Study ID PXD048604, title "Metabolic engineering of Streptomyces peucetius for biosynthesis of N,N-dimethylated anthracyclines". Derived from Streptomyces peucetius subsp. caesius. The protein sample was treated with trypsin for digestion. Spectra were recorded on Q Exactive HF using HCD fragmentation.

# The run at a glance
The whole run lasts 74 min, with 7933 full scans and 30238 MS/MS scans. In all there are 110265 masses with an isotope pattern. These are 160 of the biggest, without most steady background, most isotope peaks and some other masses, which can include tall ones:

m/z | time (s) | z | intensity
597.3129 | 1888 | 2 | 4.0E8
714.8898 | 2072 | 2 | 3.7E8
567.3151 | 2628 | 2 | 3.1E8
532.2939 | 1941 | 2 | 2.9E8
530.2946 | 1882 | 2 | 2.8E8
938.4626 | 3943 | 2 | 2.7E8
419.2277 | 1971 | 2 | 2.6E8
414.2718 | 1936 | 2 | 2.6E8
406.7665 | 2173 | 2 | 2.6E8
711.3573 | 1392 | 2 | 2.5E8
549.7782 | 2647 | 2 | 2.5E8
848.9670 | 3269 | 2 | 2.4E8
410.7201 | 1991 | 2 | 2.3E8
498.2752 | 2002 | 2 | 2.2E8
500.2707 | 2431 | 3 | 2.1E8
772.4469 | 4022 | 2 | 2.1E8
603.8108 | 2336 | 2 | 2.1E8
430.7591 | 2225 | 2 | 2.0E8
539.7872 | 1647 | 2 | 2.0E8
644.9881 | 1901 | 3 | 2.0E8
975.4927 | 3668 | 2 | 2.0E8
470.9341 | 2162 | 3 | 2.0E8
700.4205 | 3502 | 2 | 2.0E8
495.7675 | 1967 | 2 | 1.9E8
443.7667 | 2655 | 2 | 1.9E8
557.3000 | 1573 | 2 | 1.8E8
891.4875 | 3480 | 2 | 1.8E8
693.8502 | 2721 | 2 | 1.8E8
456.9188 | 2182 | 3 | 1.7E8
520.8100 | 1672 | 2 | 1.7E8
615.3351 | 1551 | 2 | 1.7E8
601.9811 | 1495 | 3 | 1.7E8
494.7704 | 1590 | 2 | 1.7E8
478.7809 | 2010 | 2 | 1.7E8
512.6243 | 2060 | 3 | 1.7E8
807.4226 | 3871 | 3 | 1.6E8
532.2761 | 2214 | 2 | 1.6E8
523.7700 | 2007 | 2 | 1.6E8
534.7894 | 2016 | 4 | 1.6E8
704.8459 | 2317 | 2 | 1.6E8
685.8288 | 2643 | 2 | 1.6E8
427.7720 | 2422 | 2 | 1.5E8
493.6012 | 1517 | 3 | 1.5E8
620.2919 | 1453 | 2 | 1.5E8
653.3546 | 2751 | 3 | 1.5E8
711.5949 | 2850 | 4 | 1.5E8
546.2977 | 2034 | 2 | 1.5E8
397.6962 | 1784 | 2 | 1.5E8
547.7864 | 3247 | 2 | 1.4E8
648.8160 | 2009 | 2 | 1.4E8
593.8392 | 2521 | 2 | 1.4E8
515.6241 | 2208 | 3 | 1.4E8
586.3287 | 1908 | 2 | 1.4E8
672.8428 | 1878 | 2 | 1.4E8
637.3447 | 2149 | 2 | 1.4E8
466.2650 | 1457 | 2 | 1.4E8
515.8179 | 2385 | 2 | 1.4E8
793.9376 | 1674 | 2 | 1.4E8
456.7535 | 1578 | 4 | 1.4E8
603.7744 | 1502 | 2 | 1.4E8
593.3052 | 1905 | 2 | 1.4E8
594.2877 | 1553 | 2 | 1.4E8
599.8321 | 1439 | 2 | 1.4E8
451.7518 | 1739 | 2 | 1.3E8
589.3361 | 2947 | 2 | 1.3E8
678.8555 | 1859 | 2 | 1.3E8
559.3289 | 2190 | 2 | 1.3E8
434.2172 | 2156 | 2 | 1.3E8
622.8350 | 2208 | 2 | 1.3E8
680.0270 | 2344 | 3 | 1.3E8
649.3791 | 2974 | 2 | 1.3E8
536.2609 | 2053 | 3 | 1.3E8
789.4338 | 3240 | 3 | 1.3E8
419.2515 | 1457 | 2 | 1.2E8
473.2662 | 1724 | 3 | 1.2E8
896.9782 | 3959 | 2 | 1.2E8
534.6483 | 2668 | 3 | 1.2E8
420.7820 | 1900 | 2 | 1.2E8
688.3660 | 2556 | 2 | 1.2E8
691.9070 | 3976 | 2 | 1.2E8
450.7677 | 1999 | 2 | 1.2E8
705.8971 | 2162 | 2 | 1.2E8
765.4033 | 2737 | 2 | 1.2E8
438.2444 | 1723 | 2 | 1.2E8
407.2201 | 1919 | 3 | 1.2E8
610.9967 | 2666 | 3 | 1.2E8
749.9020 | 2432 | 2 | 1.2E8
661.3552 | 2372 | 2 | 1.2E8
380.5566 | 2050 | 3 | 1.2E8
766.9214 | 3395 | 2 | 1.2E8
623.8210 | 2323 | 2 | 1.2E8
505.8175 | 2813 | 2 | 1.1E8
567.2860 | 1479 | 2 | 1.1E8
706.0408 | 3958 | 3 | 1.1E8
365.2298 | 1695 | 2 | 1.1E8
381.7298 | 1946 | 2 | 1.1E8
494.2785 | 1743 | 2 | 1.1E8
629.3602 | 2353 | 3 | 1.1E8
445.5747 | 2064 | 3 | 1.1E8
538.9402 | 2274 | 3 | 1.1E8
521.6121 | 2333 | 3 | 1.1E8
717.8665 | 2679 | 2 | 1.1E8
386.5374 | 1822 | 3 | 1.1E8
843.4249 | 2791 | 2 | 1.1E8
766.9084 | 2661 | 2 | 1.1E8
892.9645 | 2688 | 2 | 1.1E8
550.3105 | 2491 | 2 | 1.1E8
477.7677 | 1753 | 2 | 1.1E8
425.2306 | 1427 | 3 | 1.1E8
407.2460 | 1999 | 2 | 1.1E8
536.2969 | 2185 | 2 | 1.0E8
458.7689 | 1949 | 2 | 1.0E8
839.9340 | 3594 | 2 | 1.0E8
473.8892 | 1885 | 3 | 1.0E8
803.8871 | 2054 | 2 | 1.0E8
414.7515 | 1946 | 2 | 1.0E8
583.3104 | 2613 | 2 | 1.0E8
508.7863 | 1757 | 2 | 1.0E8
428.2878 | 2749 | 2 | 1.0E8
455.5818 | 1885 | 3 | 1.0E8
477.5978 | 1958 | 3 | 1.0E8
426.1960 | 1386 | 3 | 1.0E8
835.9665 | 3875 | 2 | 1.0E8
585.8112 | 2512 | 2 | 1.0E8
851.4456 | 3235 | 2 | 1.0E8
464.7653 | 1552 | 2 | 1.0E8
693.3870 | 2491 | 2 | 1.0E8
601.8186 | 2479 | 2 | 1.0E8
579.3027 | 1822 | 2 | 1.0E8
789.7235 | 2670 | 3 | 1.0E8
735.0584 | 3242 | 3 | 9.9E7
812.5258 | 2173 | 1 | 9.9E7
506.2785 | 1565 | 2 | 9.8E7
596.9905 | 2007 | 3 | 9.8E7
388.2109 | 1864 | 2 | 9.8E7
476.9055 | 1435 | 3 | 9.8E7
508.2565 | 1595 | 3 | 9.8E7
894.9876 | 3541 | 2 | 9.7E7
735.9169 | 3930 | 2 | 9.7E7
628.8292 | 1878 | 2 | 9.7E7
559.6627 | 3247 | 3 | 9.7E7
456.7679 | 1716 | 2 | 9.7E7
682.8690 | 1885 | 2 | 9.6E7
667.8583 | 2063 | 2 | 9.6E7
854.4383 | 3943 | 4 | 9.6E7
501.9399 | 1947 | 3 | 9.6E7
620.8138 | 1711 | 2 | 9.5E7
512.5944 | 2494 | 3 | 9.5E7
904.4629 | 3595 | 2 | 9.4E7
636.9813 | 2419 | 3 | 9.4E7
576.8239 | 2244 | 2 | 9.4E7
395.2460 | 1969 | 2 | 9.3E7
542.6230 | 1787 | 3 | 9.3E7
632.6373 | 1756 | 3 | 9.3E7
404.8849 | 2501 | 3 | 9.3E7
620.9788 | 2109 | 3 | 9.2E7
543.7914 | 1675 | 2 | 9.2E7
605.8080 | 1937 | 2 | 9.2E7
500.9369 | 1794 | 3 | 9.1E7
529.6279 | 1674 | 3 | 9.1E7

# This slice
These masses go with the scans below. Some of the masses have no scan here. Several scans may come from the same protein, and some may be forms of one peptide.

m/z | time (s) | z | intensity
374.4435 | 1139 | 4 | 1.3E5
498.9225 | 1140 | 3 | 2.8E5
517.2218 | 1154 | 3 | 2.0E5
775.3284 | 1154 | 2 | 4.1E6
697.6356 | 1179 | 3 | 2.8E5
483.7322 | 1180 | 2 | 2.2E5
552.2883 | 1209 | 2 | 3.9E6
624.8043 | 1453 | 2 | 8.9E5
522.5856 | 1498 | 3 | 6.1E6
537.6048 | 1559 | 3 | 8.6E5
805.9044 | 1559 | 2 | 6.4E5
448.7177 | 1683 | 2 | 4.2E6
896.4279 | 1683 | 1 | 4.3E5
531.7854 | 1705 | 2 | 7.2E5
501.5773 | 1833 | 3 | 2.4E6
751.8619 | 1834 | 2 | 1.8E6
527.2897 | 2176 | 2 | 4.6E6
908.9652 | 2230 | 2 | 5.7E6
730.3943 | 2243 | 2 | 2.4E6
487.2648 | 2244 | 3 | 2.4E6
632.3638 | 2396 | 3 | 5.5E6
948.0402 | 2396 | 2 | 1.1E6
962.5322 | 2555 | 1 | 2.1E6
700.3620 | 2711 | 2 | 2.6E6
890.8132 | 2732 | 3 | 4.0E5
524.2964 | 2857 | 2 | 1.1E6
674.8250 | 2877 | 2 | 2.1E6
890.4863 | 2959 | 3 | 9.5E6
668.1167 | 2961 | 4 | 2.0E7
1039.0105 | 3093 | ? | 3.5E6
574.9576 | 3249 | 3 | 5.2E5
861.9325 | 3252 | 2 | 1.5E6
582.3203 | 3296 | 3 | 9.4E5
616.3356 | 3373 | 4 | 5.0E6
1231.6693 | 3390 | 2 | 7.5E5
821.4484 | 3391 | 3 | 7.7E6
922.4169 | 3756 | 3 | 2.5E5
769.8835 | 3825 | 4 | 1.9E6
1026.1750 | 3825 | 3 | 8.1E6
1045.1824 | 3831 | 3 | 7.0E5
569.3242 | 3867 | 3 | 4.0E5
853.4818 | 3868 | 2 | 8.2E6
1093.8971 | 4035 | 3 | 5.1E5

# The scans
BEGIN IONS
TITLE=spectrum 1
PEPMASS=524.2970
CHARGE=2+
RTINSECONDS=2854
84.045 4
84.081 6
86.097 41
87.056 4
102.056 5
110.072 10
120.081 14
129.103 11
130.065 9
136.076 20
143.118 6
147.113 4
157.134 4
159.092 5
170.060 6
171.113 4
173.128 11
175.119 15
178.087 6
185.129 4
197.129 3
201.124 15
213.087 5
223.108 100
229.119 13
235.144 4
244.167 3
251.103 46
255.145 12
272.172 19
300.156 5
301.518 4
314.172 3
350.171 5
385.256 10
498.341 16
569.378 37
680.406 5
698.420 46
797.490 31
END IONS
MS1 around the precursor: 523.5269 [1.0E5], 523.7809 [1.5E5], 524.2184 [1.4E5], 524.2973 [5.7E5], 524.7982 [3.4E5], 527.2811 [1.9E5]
Fragment annotation:
| m/z | ion |
|---|---|
| 175.119 | y1 |
| 272.172 | y2 |
| 385.256 | y3 |
| 498.341 | y4 |
| 569.378 | y5 |
| 698.420 | y6 |
| 797.490 | y7 |
| 251.103 | b2 |
| 350.171 | b3 |
| 255.145 | y2-NH3 |
| 680.406 | y6-H2O |
| 223.108 | a2 |
| 157.134 | internal AL-CO |
| 185.129 | internal AL |
| 201.124 | internal VE-CO |
| 229.119 | internal VE |
| 300.156 | internal VEA |
| 314.172 | internal EAL |
| 84.045 | Imm-E-H2O |
| 86.097 | Imm-L/I |
| 102.056 | Imm-E |
| 136.076 | Imm-Y |
Best hit: SYVEALLPR
Estimated probability: 99%
Close rivals: -

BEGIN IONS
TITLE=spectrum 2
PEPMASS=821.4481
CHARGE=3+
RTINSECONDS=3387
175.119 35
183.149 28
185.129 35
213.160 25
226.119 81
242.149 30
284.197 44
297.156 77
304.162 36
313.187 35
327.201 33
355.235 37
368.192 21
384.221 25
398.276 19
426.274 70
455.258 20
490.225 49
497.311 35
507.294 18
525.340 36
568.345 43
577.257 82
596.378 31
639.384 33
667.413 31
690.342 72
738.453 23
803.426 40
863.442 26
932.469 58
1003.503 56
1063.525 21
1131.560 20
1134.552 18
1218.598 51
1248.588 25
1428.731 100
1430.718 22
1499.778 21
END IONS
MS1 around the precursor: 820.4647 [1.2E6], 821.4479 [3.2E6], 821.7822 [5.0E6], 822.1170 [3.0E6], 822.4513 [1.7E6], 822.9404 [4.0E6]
Fragment annotation:
| m/z | ion |
|---|---|
| 175.119 | y1 |
| 304.162 | y2 |
| 490.225 | y4 |
| 577.257 | y5 |
| 690.342 | y6 |
| 803.426 | y7 |
| 932.469 | y8 |
| 1003.503 | y9 |
| 1131.560 | y10 |
| 1218.598 | y11 |
| 1428.731 | y13 |
| 1499.778 | y14 |
| 185.129 | b2 |
| 284.197 | b3 |
| 355.235 | b4 |
| 426.274 | b5 |
| 525.340 | b6 |
| 596.378 | b7 |
| 667.413 | b8 |
| 738.453 | b9 |
| 398.276 | a5 |
| 213.160 | internal LV |
| 226.119 | internal PQ |
| 242.149 | internal VAA |
| 297.156 | internal APQ |
| 313.187 | internal AAVA |
| 368.192 | internal AAPQ |
| 507.294 | internal PQAPL |
Best hit: ALVAAVAAAPQAPLSQAEILSGEER
Estimated probability: 99%
Close rivals: -

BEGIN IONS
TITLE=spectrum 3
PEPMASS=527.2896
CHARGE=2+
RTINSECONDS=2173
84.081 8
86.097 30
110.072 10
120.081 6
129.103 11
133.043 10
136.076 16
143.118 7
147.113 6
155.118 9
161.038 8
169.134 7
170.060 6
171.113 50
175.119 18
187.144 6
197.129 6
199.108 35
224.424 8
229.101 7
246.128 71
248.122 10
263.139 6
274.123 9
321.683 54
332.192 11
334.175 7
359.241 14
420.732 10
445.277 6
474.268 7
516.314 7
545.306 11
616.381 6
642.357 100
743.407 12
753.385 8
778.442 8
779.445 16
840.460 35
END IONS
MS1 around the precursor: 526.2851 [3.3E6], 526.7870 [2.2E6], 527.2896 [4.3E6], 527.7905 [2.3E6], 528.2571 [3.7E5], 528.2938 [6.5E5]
Fragment annotation:
| m/z | ion |
|---|---|
| 175.119 | y1 |
| 359.241 | y3 |
| 474.268 | y4 |
| 545.306 | y5 |
| 642.357 | y6 |
| 321.683 | y6++ |
| 743.407 | y7 |
| 840.460 | y8 |
| 420.732 | y8++ |
| 169.134 | internal VP-CO |
| 171.113 | internal PT-CO |
| 197.129 | internal VP |
| 199.108 | internal PT |
| 86.097 | Imm-L/I |
Best hit: GGVPTPADALR
Estimated probability: 99%
Close rivals: -

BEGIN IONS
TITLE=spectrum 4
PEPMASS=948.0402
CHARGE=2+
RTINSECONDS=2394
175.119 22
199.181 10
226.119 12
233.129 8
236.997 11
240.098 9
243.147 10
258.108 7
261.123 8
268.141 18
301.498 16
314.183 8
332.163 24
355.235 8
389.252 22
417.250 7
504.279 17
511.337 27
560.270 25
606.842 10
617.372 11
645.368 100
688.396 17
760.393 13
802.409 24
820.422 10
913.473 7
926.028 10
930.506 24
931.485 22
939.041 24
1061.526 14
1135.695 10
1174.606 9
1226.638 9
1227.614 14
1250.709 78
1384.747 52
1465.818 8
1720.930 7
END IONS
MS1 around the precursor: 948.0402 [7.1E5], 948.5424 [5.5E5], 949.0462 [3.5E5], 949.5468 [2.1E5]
Fragment annotation: -
Best hit: unassigned

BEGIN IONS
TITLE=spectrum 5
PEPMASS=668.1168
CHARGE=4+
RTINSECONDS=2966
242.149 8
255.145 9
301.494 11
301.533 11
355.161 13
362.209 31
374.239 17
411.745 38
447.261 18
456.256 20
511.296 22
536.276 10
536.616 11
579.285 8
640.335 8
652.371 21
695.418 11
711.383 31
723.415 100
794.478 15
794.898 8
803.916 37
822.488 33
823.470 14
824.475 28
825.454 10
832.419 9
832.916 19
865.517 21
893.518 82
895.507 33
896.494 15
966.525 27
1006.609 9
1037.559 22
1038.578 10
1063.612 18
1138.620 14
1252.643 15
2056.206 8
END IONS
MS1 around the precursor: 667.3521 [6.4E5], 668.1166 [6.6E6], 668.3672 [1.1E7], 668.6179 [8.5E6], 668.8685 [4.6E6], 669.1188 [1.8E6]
Fragment annotation:
| m/z | ion |
|---|---|
| 374.239 | y4 |
| 511.296 | y5 |
| 640.335 | y6 |
| 711.383 | y7 |
| 824.475 | y8 |
| 895.507 | y9 |
| 966.525 | y10 |
| 1037.559 | y11 |
| 1138.620 | y12 |
| 1252.643 | y13 |
| 803.916 | y17++ |
| 536.276 | y17+++ |
| 832.419 | y18++ |
| 456.256 | b4 |
| 652.371 | b6 |
| 723.415 | b7 |
| 362.209 | b7++ |
| 822.488 | b8 |
| 411.745 | b8++ |
| 893.518 | b9 |
| 447.261 | b9++ |
| 1006.609 | b10 |
| 1063.612 | b11 |
| 794.898 | y17-H2O++ |
| 695.418 | a7 |
| 242.149 | internal AVA |
| 355.161 | internal PGAE |
| 536.616 | y17+++ isotope |
Best hit: RIGEPVAVALGPGAENTAAALAEHGAVK
Estimated probability: 99%
Close rivals: -

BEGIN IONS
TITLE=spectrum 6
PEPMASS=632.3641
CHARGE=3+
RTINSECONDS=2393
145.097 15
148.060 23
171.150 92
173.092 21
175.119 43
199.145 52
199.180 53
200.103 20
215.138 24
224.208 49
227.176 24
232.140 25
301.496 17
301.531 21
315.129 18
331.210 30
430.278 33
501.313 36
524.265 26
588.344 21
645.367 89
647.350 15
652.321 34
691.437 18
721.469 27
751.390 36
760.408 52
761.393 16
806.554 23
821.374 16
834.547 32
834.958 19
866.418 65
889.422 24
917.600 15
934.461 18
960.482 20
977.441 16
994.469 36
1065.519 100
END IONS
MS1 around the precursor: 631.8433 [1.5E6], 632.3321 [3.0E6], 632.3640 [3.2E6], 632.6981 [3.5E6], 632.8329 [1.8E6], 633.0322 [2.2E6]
Fragment annotation: -
Best hit: none found

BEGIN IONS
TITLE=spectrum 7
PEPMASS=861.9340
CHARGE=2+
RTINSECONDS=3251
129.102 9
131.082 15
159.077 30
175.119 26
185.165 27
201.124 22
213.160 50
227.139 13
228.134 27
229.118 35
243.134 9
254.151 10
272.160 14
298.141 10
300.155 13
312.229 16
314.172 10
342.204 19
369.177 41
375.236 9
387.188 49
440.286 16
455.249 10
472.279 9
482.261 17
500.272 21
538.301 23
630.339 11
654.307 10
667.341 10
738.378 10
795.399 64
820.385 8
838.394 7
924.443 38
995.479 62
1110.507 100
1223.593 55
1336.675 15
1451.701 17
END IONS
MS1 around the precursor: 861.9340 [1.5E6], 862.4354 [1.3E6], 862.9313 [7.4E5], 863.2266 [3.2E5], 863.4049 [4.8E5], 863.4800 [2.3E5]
Fragment annotation:
| m/z | ion |
|---|---|
| 175.119 | y1 |
| 375.236 | y3 |
| 538.301 | y4 |
| 667.341 | y5 |
| 738.378 | y6 |
| 795.399 | y7 |
| 924.443 | y8 |
| 995.479 | y9 |
| 1110.507 | y10 |
| 1223.593 | y11 |
| 1336.675 | y12 |
| 1451.701 | y13 |
| 159.077 | b2 |
| 272.160 | b3 |
| 387.188 | b4 |
| 500.272 | b5 |
| 254.151 | b3-H2O |
| 369.177 | b4-H2O |
| 482.261 | b5-H2O |
| 131.082 | a2 |
| 472.279 | a5 |
| 201.124 | internal TV |
| 229.118 | internal ID |
| 300.155 | internal AID |
| 342.204 | internal IDL |
Best hit: SAIDLLDAEGAEYTVR
Estimated probability: 99%
Close rivals: -
Source protein: Arsenate reductase family protein (OGH68_09715, A0ABY6I435)

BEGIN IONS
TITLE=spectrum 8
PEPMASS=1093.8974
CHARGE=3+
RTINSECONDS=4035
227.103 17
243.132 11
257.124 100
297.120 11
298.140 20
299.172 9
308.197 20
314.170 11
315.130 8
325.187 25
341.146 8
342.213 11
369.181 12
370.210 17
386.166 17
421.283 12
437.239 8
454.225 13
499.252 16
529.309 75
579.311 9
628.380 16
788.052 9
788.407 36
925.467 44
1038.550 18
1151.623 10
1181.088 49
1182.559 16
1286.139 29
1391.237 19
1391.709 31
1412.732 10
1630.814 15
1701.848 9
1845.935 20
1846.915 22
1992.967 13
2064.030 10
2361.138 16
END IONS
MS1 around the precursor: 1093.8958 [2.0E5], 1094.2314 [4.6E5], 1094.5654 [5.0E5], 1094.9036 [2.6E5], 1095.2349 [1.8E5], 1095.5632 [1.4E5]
Fragment annotation:
| m/z | ion |
|---|---|
| 529.309 | y5 |
| 628.380 | y6 |
| 788.407 | y7 |
| 925.467 | y8 |
| 1038.550 | y9 |
| 1151.623 | y10 |
| 1412.732 | y12 |
| 1630.814 | y14 |
| 1701.848 | y15 |
| 1845.935 | y17 |
| 1992.967 | y18 |
| 2064.030 | y19 |
| 2361.138 | y22 |
| 1181.088 | y22++ |
| 1286.139 | y24++ |
| 1391.237 | y26++ |
| 257.124 | b3 |
| 370.210 | b4 |
| 499.252 | b5 |
| 454.225 | y8-H2O++ |
| 342.213 | a4 |
| 227.103 | internal EP |
| 243.132 | internal LE |
| 298.140 | internal PEA |
| 299.172 | internal NAL |
| 308.197 | internal PLP |
| 314.170 | internal ALE |
| 421.283 | internal PLPL |
| 437.239 | internal EPLP |
| 579.311 | internal PLPEAA |
Best hit: ANALEPLPLPEAAFGSASMNFLLHC[+57.0215]VPGSIR
Estimated probability: 99%
Close rivals: -

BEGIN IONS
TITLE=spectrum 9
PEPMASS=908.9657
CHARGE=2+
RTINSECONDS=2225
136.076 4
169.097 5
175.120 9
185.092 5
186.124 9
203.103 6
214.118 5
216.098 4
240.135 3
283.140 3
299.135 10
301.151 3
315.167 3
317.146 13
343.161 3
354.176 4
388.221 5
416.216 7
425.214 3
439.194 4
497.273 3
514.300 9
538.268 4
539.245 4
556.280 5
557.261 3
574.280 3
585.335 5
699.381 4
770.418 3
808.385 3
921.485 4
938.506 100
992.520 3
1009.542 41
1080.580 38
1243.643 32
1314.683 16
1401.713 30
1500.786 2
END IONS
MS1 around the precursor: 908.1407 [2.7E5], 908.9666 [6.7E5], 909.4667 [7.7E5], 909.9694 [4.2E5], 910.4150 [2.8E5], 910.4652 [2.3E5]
Fragment annotation:
| m/z | ion |
|---|---|
| 175.120 | y1 |
| 514.300 | y4 |
| 585.335 | y5 |
| 699.381 | y6 |
| 770.418 | y7 |
| 938.506 | y9 |
| 1009.542 | y10 |
| 1080.580 | y11 |
| 1243.643 | y12 |
| 1314.683 | y13 |
| 1401.713 | y14 |
| 1500.786 | y15 |
| 203.103 | b2 |
| 317.146 | b3 |
| 416.216 | b4 |
| 574.280 | b6 |
| 808.385 | b8 |
| 497.273 | y4-NH3 |
| 921.485 | y9-NH3 |
| 992.520 | y10-NH3 |
| 185.092 | b2-H2O |
| 299.135 | b3-H2O |
| 556.280 | b6-H2O |
| 557.261 | b6-NH3 |
| 388.221 | a4 |
| 169.097 | internal AP |
| 186.124 | internal NV-CO |
| 214.118 | internal NV |
| 216.098 | internal TN |
| 240.135 | internal AAP |
| 283.140 | internal NAP |
| 301.151 | internal NVS |
| 315.167 | internal TNV |
| 354.176 | internal PAAN |
| 425.214 | internal PAANA |
| 136.076 | Imm-Y |
Best hit: TTNVSAYAAPAANAPLER
Estimated probability: 99%
Close rivals: -

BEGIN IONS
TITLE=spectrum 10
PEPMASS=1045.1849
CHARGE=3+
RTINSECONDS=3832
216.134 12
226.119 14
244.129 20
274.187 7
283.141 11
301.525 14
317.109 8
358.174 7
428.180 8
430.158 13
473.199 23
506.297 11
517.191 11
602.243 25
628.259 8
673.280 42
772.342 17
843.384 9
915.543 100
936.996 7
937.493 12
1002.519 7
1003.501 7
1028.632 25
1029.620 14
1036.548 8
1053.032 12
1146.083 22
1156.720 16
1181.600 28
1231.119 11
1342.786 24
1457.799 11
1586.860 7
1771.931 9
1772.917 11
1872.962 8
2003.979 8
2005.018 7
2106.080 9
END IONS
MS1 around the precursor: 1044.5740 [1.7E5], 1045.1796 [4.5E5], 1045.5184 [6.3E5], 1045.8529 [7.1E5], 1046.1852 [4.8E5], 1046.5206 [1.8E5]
Fragment annotation:
| m/z | ion |
|---|---|
| 274.187 | y2 |
| 915.543 | y8 |
| 1028.632 | y9 |
| 1156.720 | y10 |
| 1342.786 | y12 |
| 1457.799 | y13 |
| 1771.931 | y16 |
| 1872.962 | y17 |
| 936.996 | y17++ |
| 1002.519 | y18++ |
| 1053.032 | y19++ |
| 1146.083 | y20++ |
| 1181.600 | y21++ |
| 1231.119 | y22++ |
| 244.129 | b2 |
| 358.174 | b4 |
| 473.199 | b5 |
| 602.243 | b6 |
| 673.280 | b7 |
| 772.342 | b8 |
| 843.384 | b9 |
| 506.297 | y9-NH3++ |
| 226.119 | b2-H2O |
| 283.141 | b3-H2O |
| 216.134 | a2 |
| 317.109 | internal SGGD |
| 430.158 | internal GEQD |
| 937.493 | y17++ isotope |
Best hit: [+57.0215]-VSGGDEAVAWTMTGEQDGEKLPFNLAVVR
Estimated probability: 75%
Close rivals: -

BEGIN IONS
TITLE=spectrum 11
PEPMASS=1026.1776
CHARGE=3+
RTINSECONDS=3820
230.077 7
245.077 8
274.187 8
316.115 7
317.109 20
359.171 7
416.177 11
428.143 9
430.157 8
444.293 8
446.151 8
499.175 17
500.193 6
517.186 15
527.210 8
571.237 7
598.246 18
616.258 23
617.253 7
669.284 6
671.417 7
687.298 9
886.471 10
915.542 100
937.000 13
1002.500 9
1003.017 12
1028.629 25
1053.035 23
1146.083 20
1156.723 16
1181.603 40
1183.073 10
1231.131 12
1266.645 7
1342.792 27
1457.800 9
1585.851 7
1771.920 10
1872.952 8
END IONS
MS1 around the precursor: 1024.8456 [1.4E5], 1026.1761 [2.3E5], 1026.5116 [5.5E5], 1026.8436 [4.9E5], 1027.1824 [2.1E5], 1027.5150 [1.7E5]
Fragment annotation:
| m/z | ion |
|---|---|
| 274.187 | y2 |
| 444.293 | y4 |
| 671.417 | y6 |
| 915.542 | y8 |
| 1028.629 | y9 |
| 1156.723 | y10 |
| 1342.792 | y12 |
| 1457.800 | y13 |
| 1585.851 | y14 |
| 1771.920 | y16 |
| 886.471 | y16++ |
| 1872.952 | y17 |
| 937.000 | y17++ |
| 1002.500 | y18++ |
| 1053.035 | y19++ |
| 1146.083 | y20++ |
| 1181.603 | y21++ |
| 1231.131 | y22++ |
| 1266.645 | y23++ |
| 416.177 | b5 |
| 616.258 | b7 |
| 527.210 | b6-H2O |
| 598.246 | b7-H2O |
| 230.077 | internal GGD |
| 245.077 | internal DE |
| 316.115 | internal DEA |
| 317.109 | internal SGGD |
| 359.171 | internal AWT |
| 430.157 | internal GEQD |
Best hit: VSGGDEAVAWTMTGEQDGEKLPFNLAVVR
Estimated probability: 99%
Close rivals: -

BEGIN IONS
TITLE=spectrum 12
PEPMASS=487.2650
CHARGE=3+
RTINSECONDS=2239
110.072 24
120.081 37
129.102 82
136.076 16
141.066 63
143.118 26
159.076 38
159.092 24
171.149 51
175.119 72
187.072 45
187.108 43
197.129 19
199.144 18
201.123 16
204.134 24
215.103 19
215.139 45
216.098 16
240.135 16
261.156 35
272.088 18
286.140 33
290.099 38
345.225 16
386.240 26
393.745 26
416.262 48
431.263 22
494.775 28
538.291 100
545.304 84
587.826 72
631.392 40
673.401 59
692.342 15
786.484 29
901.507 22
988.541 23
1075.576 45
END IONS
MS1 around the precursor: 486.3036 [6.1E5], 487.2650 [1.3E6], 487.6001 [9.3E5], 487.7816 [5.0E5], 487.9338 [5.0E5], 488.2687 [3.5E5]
Fragment annotation:
| m/z | ion |
|---|---|
| 175.119 | y1 |
| 345.225 | y3 |
| 416.262 | y4 |
| 545.304 | y5 |
| 673.401 | y6 |
| 786.484 | y7 |
| 393.745 | y7++ |
| 901.507 | y8 |
| 988.541 | y9 |
| 494.775 | y9++ |
| 1075.576 | y10 |
| 538.291 | y10++ |
| 587.826 | y11++ |
| 187.072 | b2 |
| 286.140 | b3 |
| 159.076 | a2 |
| 171.149 | internal VV-CO |
| 187.108 | internal VS |
| 199.144 | internal VV |
| 215.103 | internal DV |
| 272.088 | internal SSD-H2O |
| 290.099 | internal SSD |
Best hit: ADVVSSDLKEAGLR
Estimated probability: 99%
Close rivals: -

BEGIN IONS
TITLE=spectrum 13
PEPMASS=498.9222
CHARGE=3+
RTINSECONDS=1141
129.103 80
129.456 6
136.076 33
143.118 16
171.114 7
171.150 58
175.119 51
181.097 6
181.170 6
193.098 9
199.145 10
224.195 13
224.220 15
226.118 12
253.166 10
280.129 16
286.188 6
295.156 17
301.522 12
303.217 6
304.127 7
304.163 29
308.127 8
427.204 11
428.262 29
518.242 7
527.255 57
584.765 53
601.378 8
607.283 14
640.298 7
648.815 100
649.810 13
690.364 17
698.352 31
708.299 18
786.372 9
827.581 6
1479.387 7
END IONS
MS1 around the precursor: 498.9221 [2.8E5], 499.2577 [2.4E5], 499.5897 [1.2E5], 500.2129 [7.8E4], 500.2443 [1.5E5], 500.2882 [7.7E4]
Fragment annotation:
| m/z | ion |
|---|---|
| 175.119 | y1 |
| 304.163 | y2 |
| 295.156 | y4++ |
| 527.255 | y8++ |
| 584.765 | y9++ |
| 648.815 | y10++ |
| 698.352 | y11++ |
| 199.145 | b2 |
| 786.372 | y6-NH3 |
| 518.242 | y8-H2O++ |
| 640.298 | y10-NH3++ |
| 171.150 | a2 |
| 136.076 | Imm-Y |
Best hit: VVKDSYVDREER
Estimated probability: 99%
Close rivals: -

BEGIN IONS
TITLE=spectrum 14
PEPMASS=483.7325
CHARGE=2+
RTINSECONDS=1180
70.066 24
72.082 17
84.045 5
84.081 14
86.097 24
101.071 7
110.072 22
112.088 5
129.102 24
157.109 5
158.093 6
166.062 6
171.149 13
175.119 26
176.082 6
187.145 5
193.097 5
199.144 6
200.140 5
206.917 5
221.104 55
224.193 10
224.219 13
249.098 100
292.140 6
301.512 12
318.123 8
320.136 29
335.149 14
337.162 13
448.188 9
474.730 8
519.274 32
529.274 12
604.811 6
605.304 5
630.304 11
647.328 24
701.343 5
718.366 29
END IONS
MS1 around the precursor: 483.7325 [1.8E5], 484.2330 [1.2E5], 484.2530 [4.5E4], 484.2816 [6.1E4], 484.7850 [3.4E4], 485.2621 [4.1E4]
Fragment annotation:
| m/z | ion |
|---|---|
| 175.119 | y1 |
| 335.149 | y2 |
| 519.274 | y4 |
| 647.328 | y5 |
| 718.366 | y6 |
| 249.098 | b2 |
| 320.136 | b3 |
| 157.109 | y1-H2O |
| 158.093 | y1-NH3 |
| 318.123 | y2-NH3 |
| 630.304 | y5-NH3 |
| 701.343 | y6-NH3 |
| 84.045 | a1 |
| 221.104 | a2 |
| 292.140 | a3 |
| 474.730 | precursor-H2O++ |
| 337.162 | internal HAQ |
| 86.097 | Imm-L/I |
| 101.071 | Imm-Q |
| 110.072 | Imm-H |
| 112.088 | Imm-R-NH3 |
Best hit: [-17.0265]-QHAQALC[+57.0215]R
Estimated probability: 99%
Close rivals: -

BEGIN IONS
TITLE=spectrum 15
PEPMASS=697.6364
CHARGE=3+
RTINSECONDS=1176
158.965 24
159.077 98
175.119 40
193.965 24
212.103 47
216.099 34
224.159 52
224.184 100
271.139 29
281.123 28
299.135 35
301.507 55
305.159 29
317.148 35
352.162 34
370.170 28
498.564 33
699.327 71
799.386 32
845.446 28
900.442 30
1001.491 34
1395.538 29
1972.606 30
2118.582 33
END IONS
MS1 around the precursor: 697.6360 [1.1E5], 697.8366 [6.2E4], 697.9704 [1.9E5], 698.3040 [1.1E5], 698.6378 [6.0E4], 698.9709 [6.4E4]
Fragment annotation: -
Best hit: not identified

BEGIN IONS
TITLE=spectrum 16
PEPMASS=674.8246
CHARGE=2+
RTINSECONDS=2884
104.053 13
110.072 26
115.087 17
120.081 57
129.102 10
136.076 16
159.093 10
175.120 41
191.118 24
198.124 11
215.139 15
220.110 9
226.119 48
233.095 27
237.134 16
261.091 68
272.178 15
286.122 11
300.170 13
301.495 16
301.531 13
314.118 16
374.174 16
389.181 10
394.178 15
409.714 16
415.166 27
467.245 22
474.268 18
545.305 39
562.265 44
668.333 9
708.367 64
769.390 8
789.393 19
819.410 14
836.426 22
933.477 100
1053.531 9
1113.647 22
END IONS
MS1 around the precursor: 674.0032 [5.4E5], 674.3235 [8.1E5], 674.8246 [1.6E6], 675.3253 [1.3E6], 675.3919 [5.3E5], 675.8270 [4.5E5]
Fragment annotation:
| m/z | ion |
|---|---|
| 394.178 | y3 |
| 562.265 | y5 |
| 789.393 | y7 |
| 261.091 | b2 |
| 374.174 | b3 |
| 129.102 | y1-H2O |
| 233.095 | a2 |
| 104.053 | Imm-M |
| 159.093 | Imm-W |
Best hit: MEIWINPAC[+57.0215]SK
Estimated probability: 99%
Close rivals: -
Source protein: Arsenate reductase family protein (OGH68_09715, A0ABY6I435)

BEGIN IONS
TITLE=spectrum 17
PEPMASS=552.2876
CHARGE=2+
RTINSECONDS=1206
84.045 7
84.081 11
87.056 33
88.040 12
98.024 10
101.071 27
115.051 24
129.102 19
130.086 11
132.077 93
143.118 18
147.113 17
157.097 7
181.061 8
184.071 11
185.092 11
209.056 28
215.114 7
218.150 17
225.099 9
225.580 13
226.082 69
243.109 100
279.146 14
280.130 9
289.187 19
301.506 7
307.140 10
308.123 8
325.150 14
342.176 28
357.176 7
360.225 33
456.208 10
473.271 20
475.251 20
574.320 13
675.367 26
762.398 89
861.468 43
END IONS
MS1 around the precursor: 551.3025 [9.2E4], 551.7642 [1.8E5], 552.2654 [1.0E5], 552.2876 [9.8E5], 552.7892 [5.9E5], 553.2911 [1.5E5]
Fragment annotation:
| m/z | ion |
|---|---|
| 147.113 | y1 |
| 218.150 | y2 |
| 289.187 | y3 |
| 360.225 | y4 |
| 475.251 | y5 |
| 574.320 | y6 |
| 675.367 | y7 |
| 762.398 | y8 |
| 861.468 | y9 |
| 243.109 | b2 |
| 342.176 | b3 |
| 129.102 | y1-H2O |
| 130.086 | y1-NH3 |
| 225.099 | b2-H2O |
| 226.082 | b2-NH3 |
| 325.150 | b3-NH3 |
| 87.056 | a1 |
| 215.114 | a2 |
| 357.176 | internal VDAA |
| 84.045 | Imm-Q-NH3 |
| 84.081 | Imm-K-NH3 |
| 88.040 | Imm-D |
| 101.071 | Imm-Q |
Best hit: NQVSTVDAAAK
Estimated probability: 99%
Close rivals: -

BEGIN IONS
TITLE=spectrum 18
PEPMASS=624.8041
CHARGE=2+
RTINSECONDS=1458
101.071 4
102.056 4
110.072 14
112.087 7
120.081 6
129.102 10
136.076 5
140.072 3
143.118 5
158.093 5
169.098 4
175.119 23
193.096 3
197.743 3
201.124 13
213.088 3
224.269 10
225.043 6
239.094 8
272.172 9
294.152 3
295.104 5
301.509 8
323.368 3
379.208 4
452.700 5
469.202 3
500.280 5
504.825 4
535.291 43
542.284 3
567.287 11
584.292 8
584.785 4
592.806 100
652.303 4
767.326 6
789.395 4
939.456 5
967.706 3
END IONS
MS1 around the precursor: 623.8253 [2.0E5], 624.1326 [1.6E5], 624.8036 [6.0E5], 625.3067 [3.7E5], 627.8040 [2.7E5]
Fragment annotation: -
Best hit: unknown

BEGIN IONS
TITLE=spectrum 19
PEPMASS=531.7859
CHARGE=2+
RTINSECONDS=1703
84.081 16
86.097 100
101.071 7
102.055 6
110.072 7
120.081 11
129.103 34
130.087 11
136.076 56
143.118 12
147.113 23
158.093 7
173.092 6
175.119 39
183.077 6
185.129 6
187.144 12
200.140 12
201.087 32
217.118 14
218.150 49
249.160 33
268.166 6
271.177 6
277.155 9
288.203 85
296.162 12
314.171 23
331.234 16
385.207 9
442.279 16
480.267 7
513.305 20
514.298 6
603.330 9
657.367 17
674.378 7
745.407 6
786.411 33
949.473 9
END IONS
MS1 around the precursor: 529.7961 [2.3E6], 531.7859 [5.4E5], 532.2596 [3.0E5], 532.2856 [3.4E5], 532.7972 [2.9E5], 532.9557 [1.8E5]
Fragment annotation:
| m/z | ion |
|---|---|
| 175.119 | y1 |
| 288.203 | y2 |
| 442.279 | y4 |
| 657.367 | y6 |
| 786.411 | y7 |
| 949.473 | y8 |
| 277.155 | b2 |
| 158.093 | y1-NH3 |
| 271.177 | y2-NH3 |
| 249.160 | a2 |
| 268.166 | internal PGL |
| 86.097 | Imm-L/I |
| 102.055 | Imm-E |
| 136.076 | Imm-Y |
Best hit: IYENTPGLR
Estimated probability: 99%
Close rivals: -
Source protein: FAD-binding oxidoreductase (OGH68_26775, A0ABY6IDA9)

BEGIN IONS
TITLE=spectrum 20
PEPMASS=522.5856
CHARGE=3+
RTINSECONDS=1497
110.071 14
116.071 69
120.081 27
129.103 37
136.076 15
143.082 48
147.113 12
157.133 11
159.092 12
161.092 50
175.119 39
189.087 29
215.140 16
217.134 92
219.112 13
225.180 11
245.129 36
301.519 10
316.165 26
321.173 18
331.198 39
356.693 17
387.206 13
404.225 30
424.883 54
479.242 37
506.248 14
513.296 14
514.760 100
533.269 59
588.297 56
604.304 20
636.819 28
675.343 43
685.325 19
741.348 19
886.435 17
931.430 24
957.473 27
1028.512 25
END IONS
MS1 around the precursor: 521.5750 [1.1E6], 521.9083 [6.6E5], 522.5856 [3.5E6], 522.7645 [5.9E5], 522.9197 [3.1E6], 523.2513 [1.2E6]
Fragment annotation: -
Best hit: unassigned

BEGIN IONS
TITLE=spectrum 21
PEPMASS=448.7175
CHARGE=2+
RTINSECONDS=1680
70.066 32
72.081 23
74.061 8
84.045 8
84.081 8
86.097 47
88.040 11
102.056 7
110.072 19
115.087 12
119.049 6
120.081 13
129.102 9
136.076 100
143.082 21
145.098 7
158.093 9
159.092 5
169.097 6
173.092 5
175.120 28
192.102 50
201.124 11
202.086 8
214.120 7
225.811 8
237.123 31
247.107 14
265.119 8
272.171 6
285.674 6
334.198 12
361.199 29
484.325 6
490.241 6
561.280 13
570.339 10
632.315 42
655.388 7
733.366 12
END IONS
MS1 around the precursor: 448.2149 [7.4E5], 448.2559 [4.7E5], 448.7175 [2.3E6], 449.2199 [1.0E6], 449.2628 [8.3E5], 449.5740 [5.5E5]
Fragment annotation:
| m/z | ion |
|---|---|
| 175.120 | y1 |
| 361.199 | y2 |
| 490.241 | y3 |
| 561.280 | y4 |
| 632.315 | y5 |
| 733.366 | y6 |
| 265.119 | b2 |
| 158.093 | y1-NH3 |
| 247.107 | b2-H2O |
| 237.123 | a2 |
| 115.087 | internal AA-CO |
| 143.082 | internal AA |
| 145.098 | internal TA-CO |
| 173.092 | internal TA |
| 74.061 | Imm-T |
| 84.045 | Imm-E-H2O |
| 102.056 | Imm-E |
| 136.076 | Imm-Y |
| 159.092 | Imm-W |
Best hit: YTAAEWR
Estimated probability: 99%
Close rivals: -

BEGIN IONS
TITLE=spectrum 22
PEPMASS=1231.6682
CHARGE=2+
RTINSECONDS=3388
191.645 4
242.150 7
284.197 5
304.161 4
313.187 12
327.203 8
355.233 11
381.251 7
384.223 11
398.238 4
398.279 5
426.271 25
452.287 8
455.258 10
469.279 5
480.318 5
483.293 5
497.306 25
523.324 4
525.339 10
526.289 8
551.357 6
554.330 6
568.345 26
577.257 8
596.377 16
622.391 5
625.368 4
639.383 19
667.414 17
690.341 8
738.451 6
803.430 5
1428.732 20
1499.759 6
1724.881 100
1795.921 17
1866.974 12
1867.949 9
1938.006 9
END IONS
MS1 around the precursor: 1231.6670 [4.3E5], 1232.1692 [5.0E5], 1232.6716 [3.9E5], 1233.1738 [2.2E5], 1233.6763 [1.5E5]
Same neutral mass as scan 2, at another charge and at about the same time. Recurring here: that scan's b8, b9, y2, y5, y6, y7, y13 and y14.
Fragment annotation:
| m/z | ion |
|---|---|
| 304.161 | y2 |
| 577.257 | y5 |
| 690.341 | y6 |
| 803.430 | y7 |
| 1428.732 | y13 |
| 1499.759 | y14 |
| 1724.881 | y16 |
| 1795.921 | y17 |
| 1938.006 | y19 |
| 284.197 | b3 |
| 355.233 | b4 |
| 426.271 | b5 |
| 525.339 | b6 |
| 596.377 | b7 |
| 667.414 | b8 |
| 738.451 | b9 |
| 398.279 | a5 |
| 242.150 | internal VAA |
| 313.187 | internal AAVA |
Best hit: ALVAAVAAAPQAPLSQAEILSGEER
Estimated probability: 99%
Close rivals: -

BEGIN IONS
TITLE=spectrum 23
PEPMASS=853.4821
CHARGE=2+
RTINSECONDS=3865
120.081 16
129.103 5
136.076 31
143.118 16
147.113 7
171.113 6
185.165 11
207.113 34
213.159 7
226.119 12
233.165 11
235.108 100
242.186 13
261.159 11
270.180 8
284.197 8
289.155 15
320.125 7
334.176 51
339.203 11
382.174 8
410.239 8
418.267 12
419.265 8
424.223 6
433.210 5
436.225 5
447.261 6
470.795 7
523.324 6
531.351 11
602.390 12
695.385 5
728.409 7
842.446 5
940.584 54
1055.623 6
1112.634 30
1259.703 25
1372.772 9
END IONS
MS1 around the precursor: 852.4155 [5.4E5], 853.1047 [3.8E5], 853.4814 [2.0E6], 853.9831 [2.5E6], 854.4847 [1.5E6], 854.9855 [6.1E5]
Fragment annotation:
| m/z | ion |
|---|---|
| 147.113 | y1 |
| 418.267 | y4 |
| 531.351 | y5 |
| 602.390 | y6 |
| 940.584 | y9 |
| 470.795 | y9++ |
| 1112.634 | y11 |
| 1259.703 | y12 |
| 235.108 | b2 |
| 334.176 | b3 |
| 447.261 | b4 |
| 129.103 | y1-H2O |
| 207.113 | a2 |
| 419.265 | a4 |
| 143.118 | internal AV-CO |
| 171.113 | internal AV |
| 185.165 | internal VL-CO |
| 213.159 | internal VL |
| 226.119 | internal PQ |
| 233.165 | internal LF-CO |
| 261.159 | internal LF |
| 284.197 | internal AVL |
| 320.125 | internal FGD |
| 339.203 | internal PQL |
| 410.239 | internal PQLA |
| 433.210 | internal LFGD |
| 523.324 | internal PQLAL |
| 120.081 | Imm-F |
| 136.076 | Imm-Y |
Best hit: YAVLFGDPQLALTAVK
Estimated probability: 99%
Close rivals: -

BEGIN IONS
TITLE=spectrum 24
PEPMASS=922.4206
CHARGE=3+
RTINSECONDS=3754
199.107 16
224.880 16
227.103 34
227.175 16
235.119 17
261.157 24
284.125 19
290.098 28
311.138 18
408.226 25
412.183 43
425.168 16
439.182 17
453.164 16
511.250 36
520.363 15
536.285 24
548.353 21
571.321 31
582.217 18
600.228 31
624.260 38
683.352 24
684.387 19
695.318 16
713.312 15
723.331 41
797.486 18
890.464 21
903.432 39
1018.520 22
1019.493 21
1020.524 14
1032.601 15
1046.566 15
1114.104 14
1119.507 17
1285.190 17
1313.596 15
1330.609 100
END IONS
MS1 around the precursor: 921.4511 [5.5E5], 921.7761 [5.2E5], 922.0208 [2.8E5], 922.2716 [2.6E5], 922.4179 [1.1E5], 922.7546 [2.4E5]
Fragment annotation:
| m/z | ion |
|---|---|
| 261.157 | y3 |
| 408.226 | y4 |
| 536.285 | y6 |
| 683.352 | y7 |
| 903.432 | y9 |
| 1119.507 | y11 |
| 1330.609 | y13 |
| 290.098 | b3 |
| 453.164 | b4 |
| 600.228 | b5 |
| 713.312 | b6 |
| 1313.596 | y13-NH3 |
| 582.217 | b5-H2O |
| 425.168 | a4 |
| 284.125 | internal PEG |
| 412.183 | internal PEGQ |
| 439.182 | internal PDPE |
| 511.250 | internal PEGQV |
| 624.260 | internal PDPEGQ |
Best hit: SSDYFIPDPEGQVPNTDGYFGAFGGK
Estimated probability: 90%
Close rivals: -

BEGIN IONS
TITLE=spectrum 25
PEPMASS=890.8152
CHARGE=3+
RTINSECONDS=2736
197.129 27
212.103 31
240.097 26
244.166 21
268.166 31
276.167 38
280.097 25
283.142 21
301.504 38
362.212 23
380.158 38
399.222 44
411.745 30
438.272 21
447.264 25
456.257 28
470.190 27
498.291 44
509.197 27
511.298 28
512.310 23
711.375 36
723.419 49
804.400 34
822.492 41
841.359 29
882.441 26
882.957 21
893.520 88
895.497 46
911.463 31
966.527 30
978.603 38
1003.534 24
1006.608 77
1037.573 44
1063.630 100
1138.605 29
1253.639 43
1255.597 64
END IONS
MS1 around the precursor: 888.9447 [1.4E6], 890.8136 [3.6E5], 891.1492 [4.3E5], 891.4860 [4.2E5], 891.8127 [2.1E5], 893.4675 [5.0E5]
Against scan 5, the neutral mass is about 0.99 Da heavier. The peaks in common include scan 5's b10, b11, y5, y7, y9, y10, y11 and y12. Shifted by that mass, divided by the ion's charge: that scan's y13 to 1253.639, y17++ to 804.400.
Fragment annotation:
| m/z | ion |
|---|---|
| 511.298 | y5 |
| 711.375 | y7 |
| 895.497 | y9 |
| 966.527 | y10 |
| 1037.573 | y11 |
| 1138.605 | y12 |
| 1253.639 | y13 |
| 804.400 | y17++ |
| 456.257 | b4 |
| 723.419 | b7 |
| 362.212 | b7++ |
| 822.492 | b8 |
| 411.745 | b8++ |
| 893.520 | b9 |
| 447.264 | b9++ |
| 1006.608 | b10 |
| 1063.630 | b11 |
| 978.603 | a10 |
| 197.129 | internal PV |
| 212.103 | internal GPG |
| 268.166 | internal PVA |
| 283.142 | internal GPGA |
| 438.272 | internal PVAVA |
| 470.190 | internal PGAEN[+0.9840] |
Best hit: RIGEPVAVALGPGAEN[+0.9840]TAAALAEHGAVK
Estimated probability: 85%
Close rivals: -

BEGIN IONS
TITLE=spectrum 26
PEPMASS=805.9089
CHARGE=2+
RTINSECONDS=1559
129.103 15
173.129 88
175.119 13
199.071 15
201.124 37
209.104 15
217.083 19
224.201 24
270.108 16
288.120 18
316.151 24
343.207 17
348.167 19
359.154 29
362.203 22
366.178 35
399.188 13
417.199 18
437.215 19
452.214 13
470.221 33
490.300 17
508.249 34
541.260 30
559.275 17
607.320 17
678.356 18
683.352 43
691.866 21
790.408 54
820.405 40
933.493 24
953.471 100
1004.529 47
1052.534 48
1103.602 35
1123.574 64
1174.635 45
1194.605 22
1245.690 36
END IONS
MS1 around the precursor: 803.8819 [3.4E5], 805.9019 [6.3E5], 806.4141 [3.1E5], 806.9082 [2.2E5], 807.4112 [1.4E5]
Fragment annotation:
| m/z | ion |
|---|---|
| 362.203 | y4 |
| 490.300 | y5 |
| 790.408 | y8 |
| 953.471 | y9 |
| 1052.534 | y10 |
| 1123.574 | y11 |
| 1194.605 | y12 |
| 201.124 | b2 |
| 316.151 | b3 |
| 417.199 | b4 |
| 559.275 | b6 |
| 129.103 | y1-H2O |
| 399.188 | b4-H2O |
| 470.221 | b5-H2O |
| 541.260 | b6-H2O |
| 173.129 | a2 |
| 199.071 | internal DT-H2O |
| 217.083 | internal DT |
| 270.108 | internal DTA-H2O |
| 288.120 | internal DTA |
| 359.154 | internal DTAA |
Best hit: SIDTAAVYGNEKGTGK
Estimated probability: 99%
Close rivals: -

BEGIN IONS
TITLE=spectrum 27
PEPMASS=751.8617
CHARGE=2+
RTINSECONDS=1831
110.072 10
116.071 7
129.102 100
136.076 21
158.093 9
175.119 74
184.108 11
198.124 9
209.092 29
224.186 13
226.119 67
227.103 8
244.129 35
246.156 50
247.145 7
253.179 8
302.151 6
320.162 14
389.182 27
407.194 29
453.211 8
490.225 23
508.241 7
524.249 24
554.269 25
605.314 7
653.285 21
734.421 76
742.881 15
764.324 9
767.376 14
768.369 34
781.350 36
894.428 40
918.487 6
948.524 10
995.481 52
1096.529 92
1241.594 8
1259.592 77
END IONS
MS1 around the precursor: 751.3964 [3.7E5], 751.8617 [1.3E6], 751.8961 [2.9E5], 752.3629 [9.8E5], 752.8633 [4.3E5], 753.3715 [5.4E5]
Fragment annotation:
| m/z | ion |
|---|---|
| 175.119 | y1 |
| 453.211 | y3 |
| 524.249 | y4 |
| 653.285 | y5 |
| 781.350 | y6 |
| 894.428 | y7 |
| 995.481 | y8 |
| 1096.529 | y9 |
| 1259.592 | y10 |
| 244.129 | b2 |
| 407.194 | b3 |
| 508.241 | b4 |
| 158.093 | y1-NH3 |
| 764.324 | y6-NH3 |
| 226.119 | b2-H2O |
| 227.103 | b2-NH3 |
| 389.182 | b3-H2O |
| 136.076 | Imm-Y |
Best hit: DKYTTLQEAYDR
Estimated probability: 99%
Close rivals: -

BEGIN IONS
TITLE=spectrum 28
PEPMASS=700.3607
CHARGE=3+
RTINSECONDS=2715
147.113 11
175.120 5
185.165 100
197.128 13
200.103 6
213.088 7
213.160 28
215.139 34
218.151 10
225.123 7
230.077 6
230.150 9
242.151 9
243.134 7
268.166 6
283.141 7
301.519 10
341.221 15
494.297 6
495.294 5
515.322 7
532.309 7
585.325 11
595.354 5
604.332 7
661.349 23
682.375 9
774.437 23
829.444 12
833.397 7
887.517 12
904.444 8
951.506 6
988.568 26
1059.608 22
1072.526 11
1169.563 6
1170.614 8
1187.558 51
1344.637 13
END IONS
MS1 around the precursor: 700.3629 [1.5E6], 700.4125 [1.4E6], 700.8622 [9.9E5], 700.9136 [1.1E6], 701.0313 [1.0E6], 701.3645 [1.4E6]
Fragment annotation: -
Best hit: no confident match
A peptide near this m/z would explain some peaks: VLQATLIENTVAK, charge 2, m/z 700.41; its peaks: y1 147.113, b2 213.160, y2 218.151, b3 341.221, y5 532.309, y6 661.349, y7 774.437, y8 887.517, y9 988.568, y10 1059.608

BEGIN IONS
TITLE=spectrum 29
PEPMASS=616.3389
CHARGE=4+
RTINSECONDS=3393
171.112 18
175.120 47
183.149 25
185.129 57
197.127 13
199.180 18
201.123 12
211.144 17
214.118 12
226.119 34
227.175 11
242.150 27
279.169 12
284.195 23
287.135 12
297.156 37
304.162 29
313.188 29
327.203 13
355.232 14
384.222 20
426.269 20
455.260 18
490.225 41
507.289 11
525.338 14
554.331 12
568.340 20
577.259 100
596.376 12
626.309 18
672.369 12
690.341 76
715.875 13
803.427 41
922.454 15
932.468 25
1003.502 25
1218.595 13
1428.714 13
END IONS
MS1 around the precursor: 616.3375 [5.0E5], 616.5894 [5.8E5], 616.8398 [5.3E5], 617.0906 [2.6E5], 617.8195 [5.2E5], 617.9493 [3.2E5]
Same neutral mass as scan 2, at another charge and at about the same time. Shared peaks include scan 2's y4, y5, y6, y7, y8, y9, y11 and y13.
Fragment annotation:
| m/z | ion |
|---|---|
| 175.120 | y1 |
| 304.162 | y2 |
| 490.225 | y4 |
| 577.259 | y5 |
| 690.341 | y6 |
| 803.427 | y7 |
| 932.468 | y8 |
| 1003.502 | y9 |
| 1218.595 | y11 |
| 1428.714 | y13 |
| 185.129 | b2 |
| 284.195 | b3 |
| 355.232 | b4 |
| 426.269 | b5 |
| 525.338 | b6 |
| 596.376 | b7 |
| 287.135 | y2-NH3 |
| 171.112 | internal VA |
| 183.149 | internal PL-CO |
| 199.180 | internal IL-CO |
| 201.123 | internal LS |
| 211.144 | internal PL |
| 214.118 | internal AAA |
| 226.119 | internal PQ |
| 227.175 | internal IL |
| 242.150 | internal VAA |
| 297.156 | internal APQ |
| 313.188 | internal AAVA |
| 507.289 | internal PQAPL |
Best hit: ALVAAVAAAPQAPLSQAEILSGEER
Estimated probability: 99%
Close rivals: -

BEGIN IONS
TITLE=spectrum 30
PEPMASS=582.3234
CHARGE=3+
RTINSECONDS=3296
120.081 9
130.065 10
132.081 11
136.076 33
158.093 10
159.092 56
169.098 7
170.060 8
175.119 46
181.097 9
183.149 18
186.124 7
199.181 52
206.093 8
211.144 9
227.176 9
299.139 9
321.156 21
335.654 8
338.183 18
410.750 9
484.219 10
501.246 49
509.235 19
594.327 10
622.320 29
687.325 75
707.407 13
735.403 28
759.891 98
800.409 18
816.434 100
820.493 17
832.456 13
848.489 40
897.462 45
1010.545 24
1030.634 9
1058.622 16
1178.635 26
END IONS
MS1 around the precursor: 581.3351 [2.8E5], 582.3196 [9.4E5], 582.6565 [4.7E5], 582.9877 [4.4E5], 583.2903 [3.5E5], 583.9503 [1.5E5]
Fragment annotation:
| m/z | ion |
|---|---|
| 175.119 | y1 |
| 800.409 | y6 |
| 897.462 | y7 |
| 759.891 | y13++ |
| 816.434 | y14++ |
| 227.176 | b2 |
| 848.489 | b8 |
| 158.093 | y1-NH3 |
| 199.181 | a2 |
| 820.493 | a8 |
| 183.149 | internal LP-CO |
| 211.144 | internal LP |
Best hit: LLQLPPGEPVM[+15.9949]ELHR
Estimated probability: 60%
Close rivals: ILPRTAQQQYNRTR (prob. 10%)
More than one peptide fits the precursor and some of the fragments.
Source protein: GntR family transcriptional regulator (OGH68_14905, A0ABY6I6M5), if the peptide is right

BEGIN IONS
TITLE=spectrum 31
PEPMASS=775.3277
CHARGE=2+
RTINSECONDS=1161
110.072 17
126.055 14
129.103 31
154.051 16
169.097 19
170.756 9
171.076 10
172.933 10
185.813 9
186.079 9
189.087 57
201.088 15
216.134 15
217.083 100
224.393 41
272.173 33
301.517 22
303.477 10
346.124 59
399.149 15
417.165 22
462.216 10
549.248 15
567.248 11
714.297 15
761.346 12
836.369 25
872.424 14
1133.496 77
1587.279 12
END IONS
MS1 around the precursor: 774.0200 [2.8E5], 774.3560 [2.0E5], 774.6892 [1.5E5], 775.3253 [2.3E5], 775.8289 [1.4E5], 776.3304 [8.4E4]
Fragment annotation:
| m/z | ion |
|---|---|
| 549.248 | y5 |
| 836.369 | y8 |
| 1133.496 | y11 |
| 567.248 | y11++ |
| 217.083 | b2 |
| 346.124 | b3 |
| 417.165 | b4 |
| 714.297 | b7 |
| 399.149 | b4-H2O |
| 189.087 | a2 |
| 169.097 | internal AP |
| 201.088 | internal EA |
| 216.134 | internal SK |
Best hit: SEEAPAESAEESKDA
Estimated probability: 90%
Close rivals: -

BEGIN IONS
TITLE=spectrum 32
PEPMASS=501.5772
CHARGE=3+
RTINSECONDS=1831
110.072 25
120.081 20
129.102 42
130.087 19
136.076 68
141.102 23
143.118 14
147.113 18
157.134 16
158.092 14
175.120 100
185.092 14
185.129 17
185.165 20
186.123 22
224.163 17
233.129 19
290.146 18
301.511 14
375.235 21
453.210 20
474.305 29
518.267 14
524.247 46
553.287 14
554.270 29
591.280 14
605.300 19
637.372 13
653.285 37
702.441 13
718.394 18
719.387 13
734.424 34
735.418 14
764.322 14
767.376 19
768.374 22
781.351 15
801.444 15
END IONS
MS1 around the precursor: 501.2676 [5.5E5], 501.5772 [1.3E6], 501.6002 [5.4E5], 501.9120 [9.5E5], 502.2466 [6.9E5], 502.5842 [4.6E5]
The same neutral mass as scan 27, at another charge and at about the same time. Shared peaks include scan 27's y1, y3, y4, y5 and y6.
Fragment annotation:
| m/z | ion |
|---|---|
| 175.120 | y1 |
| 290.146 | y2 |
| 453.210 | y3 |
| 524.247 | y4 |
| 653.285 | y5 |
| 781.351 | y6 |
| 158.092 | y1-NH3 |
| 764.322 | y6-NH3 |
| 591.280 | b5-H2O |
| 136.076 | Imm-Y |
Best hit: DKYTTLQEAYDR
Estimated probability: 98%
Close rivals: -

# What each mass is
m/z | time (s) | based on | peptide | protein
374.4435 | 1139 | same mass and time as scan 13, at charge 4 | VVKDSYVDREER | -
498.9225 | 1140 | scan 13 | VVKDSYVDREER | -
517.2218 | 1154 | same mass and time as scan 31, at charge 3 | SEEAPAESAEESKDA | -
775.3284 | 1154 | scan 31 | SEEAPAESAEESKDA | -
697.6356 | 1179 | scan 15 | no label | -
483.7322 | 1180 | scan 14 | [-17.0265]-QHAQALC[+57.0215]R | -
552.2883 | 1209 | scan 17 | NQVSTVDAAAK | -
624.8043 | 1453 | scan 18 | no label | -
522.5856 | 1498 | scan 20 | no label | -
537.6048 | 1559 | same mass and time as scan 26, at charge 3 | SIDTAAVYGNEKGTGK | -
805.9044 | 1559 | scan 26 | SIDTAAVYGNEKGTGK | -
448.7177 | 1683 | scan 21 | YTAAEWR | -
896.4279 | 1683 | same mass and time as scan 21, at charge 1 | YTAAEWR | -
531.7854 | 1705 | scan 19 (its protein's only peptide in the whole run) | IYENTPGLR | FAD-binding oxidoreductase (A0ABY6IDA9) (rests on one peptide)
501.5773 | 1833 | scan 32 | DKYTTLQEAYDR | -
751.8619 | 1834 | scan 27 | DKYTTLQEAYDR | -
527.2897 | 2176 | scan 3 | GGVPTPADALR | -
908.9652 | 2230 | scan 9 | TTNVSAYAAPAANAPLER | -
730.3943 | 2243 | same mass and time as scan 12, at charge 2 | ADVVSSDLKEAGLR | -
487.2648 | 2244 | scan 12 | ADVVSSDLKEAGLR | -
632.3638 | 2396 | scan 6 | no label | -
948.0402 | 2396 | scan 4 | no label | -
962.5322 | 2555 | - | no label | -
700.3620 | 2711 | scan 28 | no label | -
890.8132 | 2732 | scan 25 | RIGEPVAVALGPGAEN[+0.9840]TAAALAEHGAVK | -
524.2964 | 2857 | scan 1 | SYVEALLPR | -
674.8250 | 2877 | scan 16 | MEIWINPAC[+57.0215]SK | Arsenate reductase family protein (A0ABY6I435)
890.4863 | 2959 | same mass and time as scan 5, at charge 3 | RIGEPVAVALGPGAENTAAALAEHGAVK | -
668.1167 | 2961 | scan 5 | RIGEPVAVALGPGAENTAAALAEHGAVK | -
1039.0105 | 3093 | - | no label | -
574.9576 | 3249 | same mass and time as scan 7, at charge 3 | SAIDLLDAEGAEYTVR | Arsenate reductase family protein (A0ABY6I435)
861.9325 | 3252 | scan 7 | SAIDLLDAEGAEYTVR | Arsenate reductase family protein (A0ABY6I435)
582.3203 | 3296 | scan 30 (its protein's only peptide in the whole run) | LLQLPPGEPVM[+15.9949]ELHR (uncertain) | GntR family transcriptional regulator (A0ABY6I6M5), if the peptide is right (rests on one peptide)
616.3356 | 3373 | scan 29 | ALVAAVAAAPQAPLSQAEILSGEER | -
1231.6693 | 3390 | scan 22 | ALVAAVAAAPQAPLSQAEILSGEER | -
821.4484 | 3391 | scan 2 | ALVAAVAAAPQAPLSQAEILSGEER | -
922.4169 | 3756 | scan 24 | SSDYFIPDPEGQVPNTDGYFGAFGGK | -
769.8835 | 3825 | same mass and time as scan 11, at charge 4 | VSGGDEAVAWTMTGEQDGEKLPFNLAVVR | -
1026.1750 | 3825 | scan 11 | VSGGDEAVAWTMTGEQDGEKLPFNLAVVR | -
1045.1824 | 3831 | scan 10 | [+57.0215]-VSGGDEAVAWTMTGEQDGEKLPFNLAVVR (uncertain) | -
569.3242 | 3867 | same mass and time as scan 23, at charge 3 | YAVLFGDPQLALTAVK | -
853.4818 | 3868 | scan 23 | YAVLFGDPQLALTAVK | -
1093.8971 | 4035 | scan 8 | ANALEPLPLPEAAFGSASMNFLLHC[+57.0215]VPGSIR | -

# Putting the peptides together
- Scans 7 and 16: 2 peptides of Arsenate reductase family protein (OGH68_09715, A0ABY6I435). These scans cover residues 1-11 and 14-29 of its 120 residues.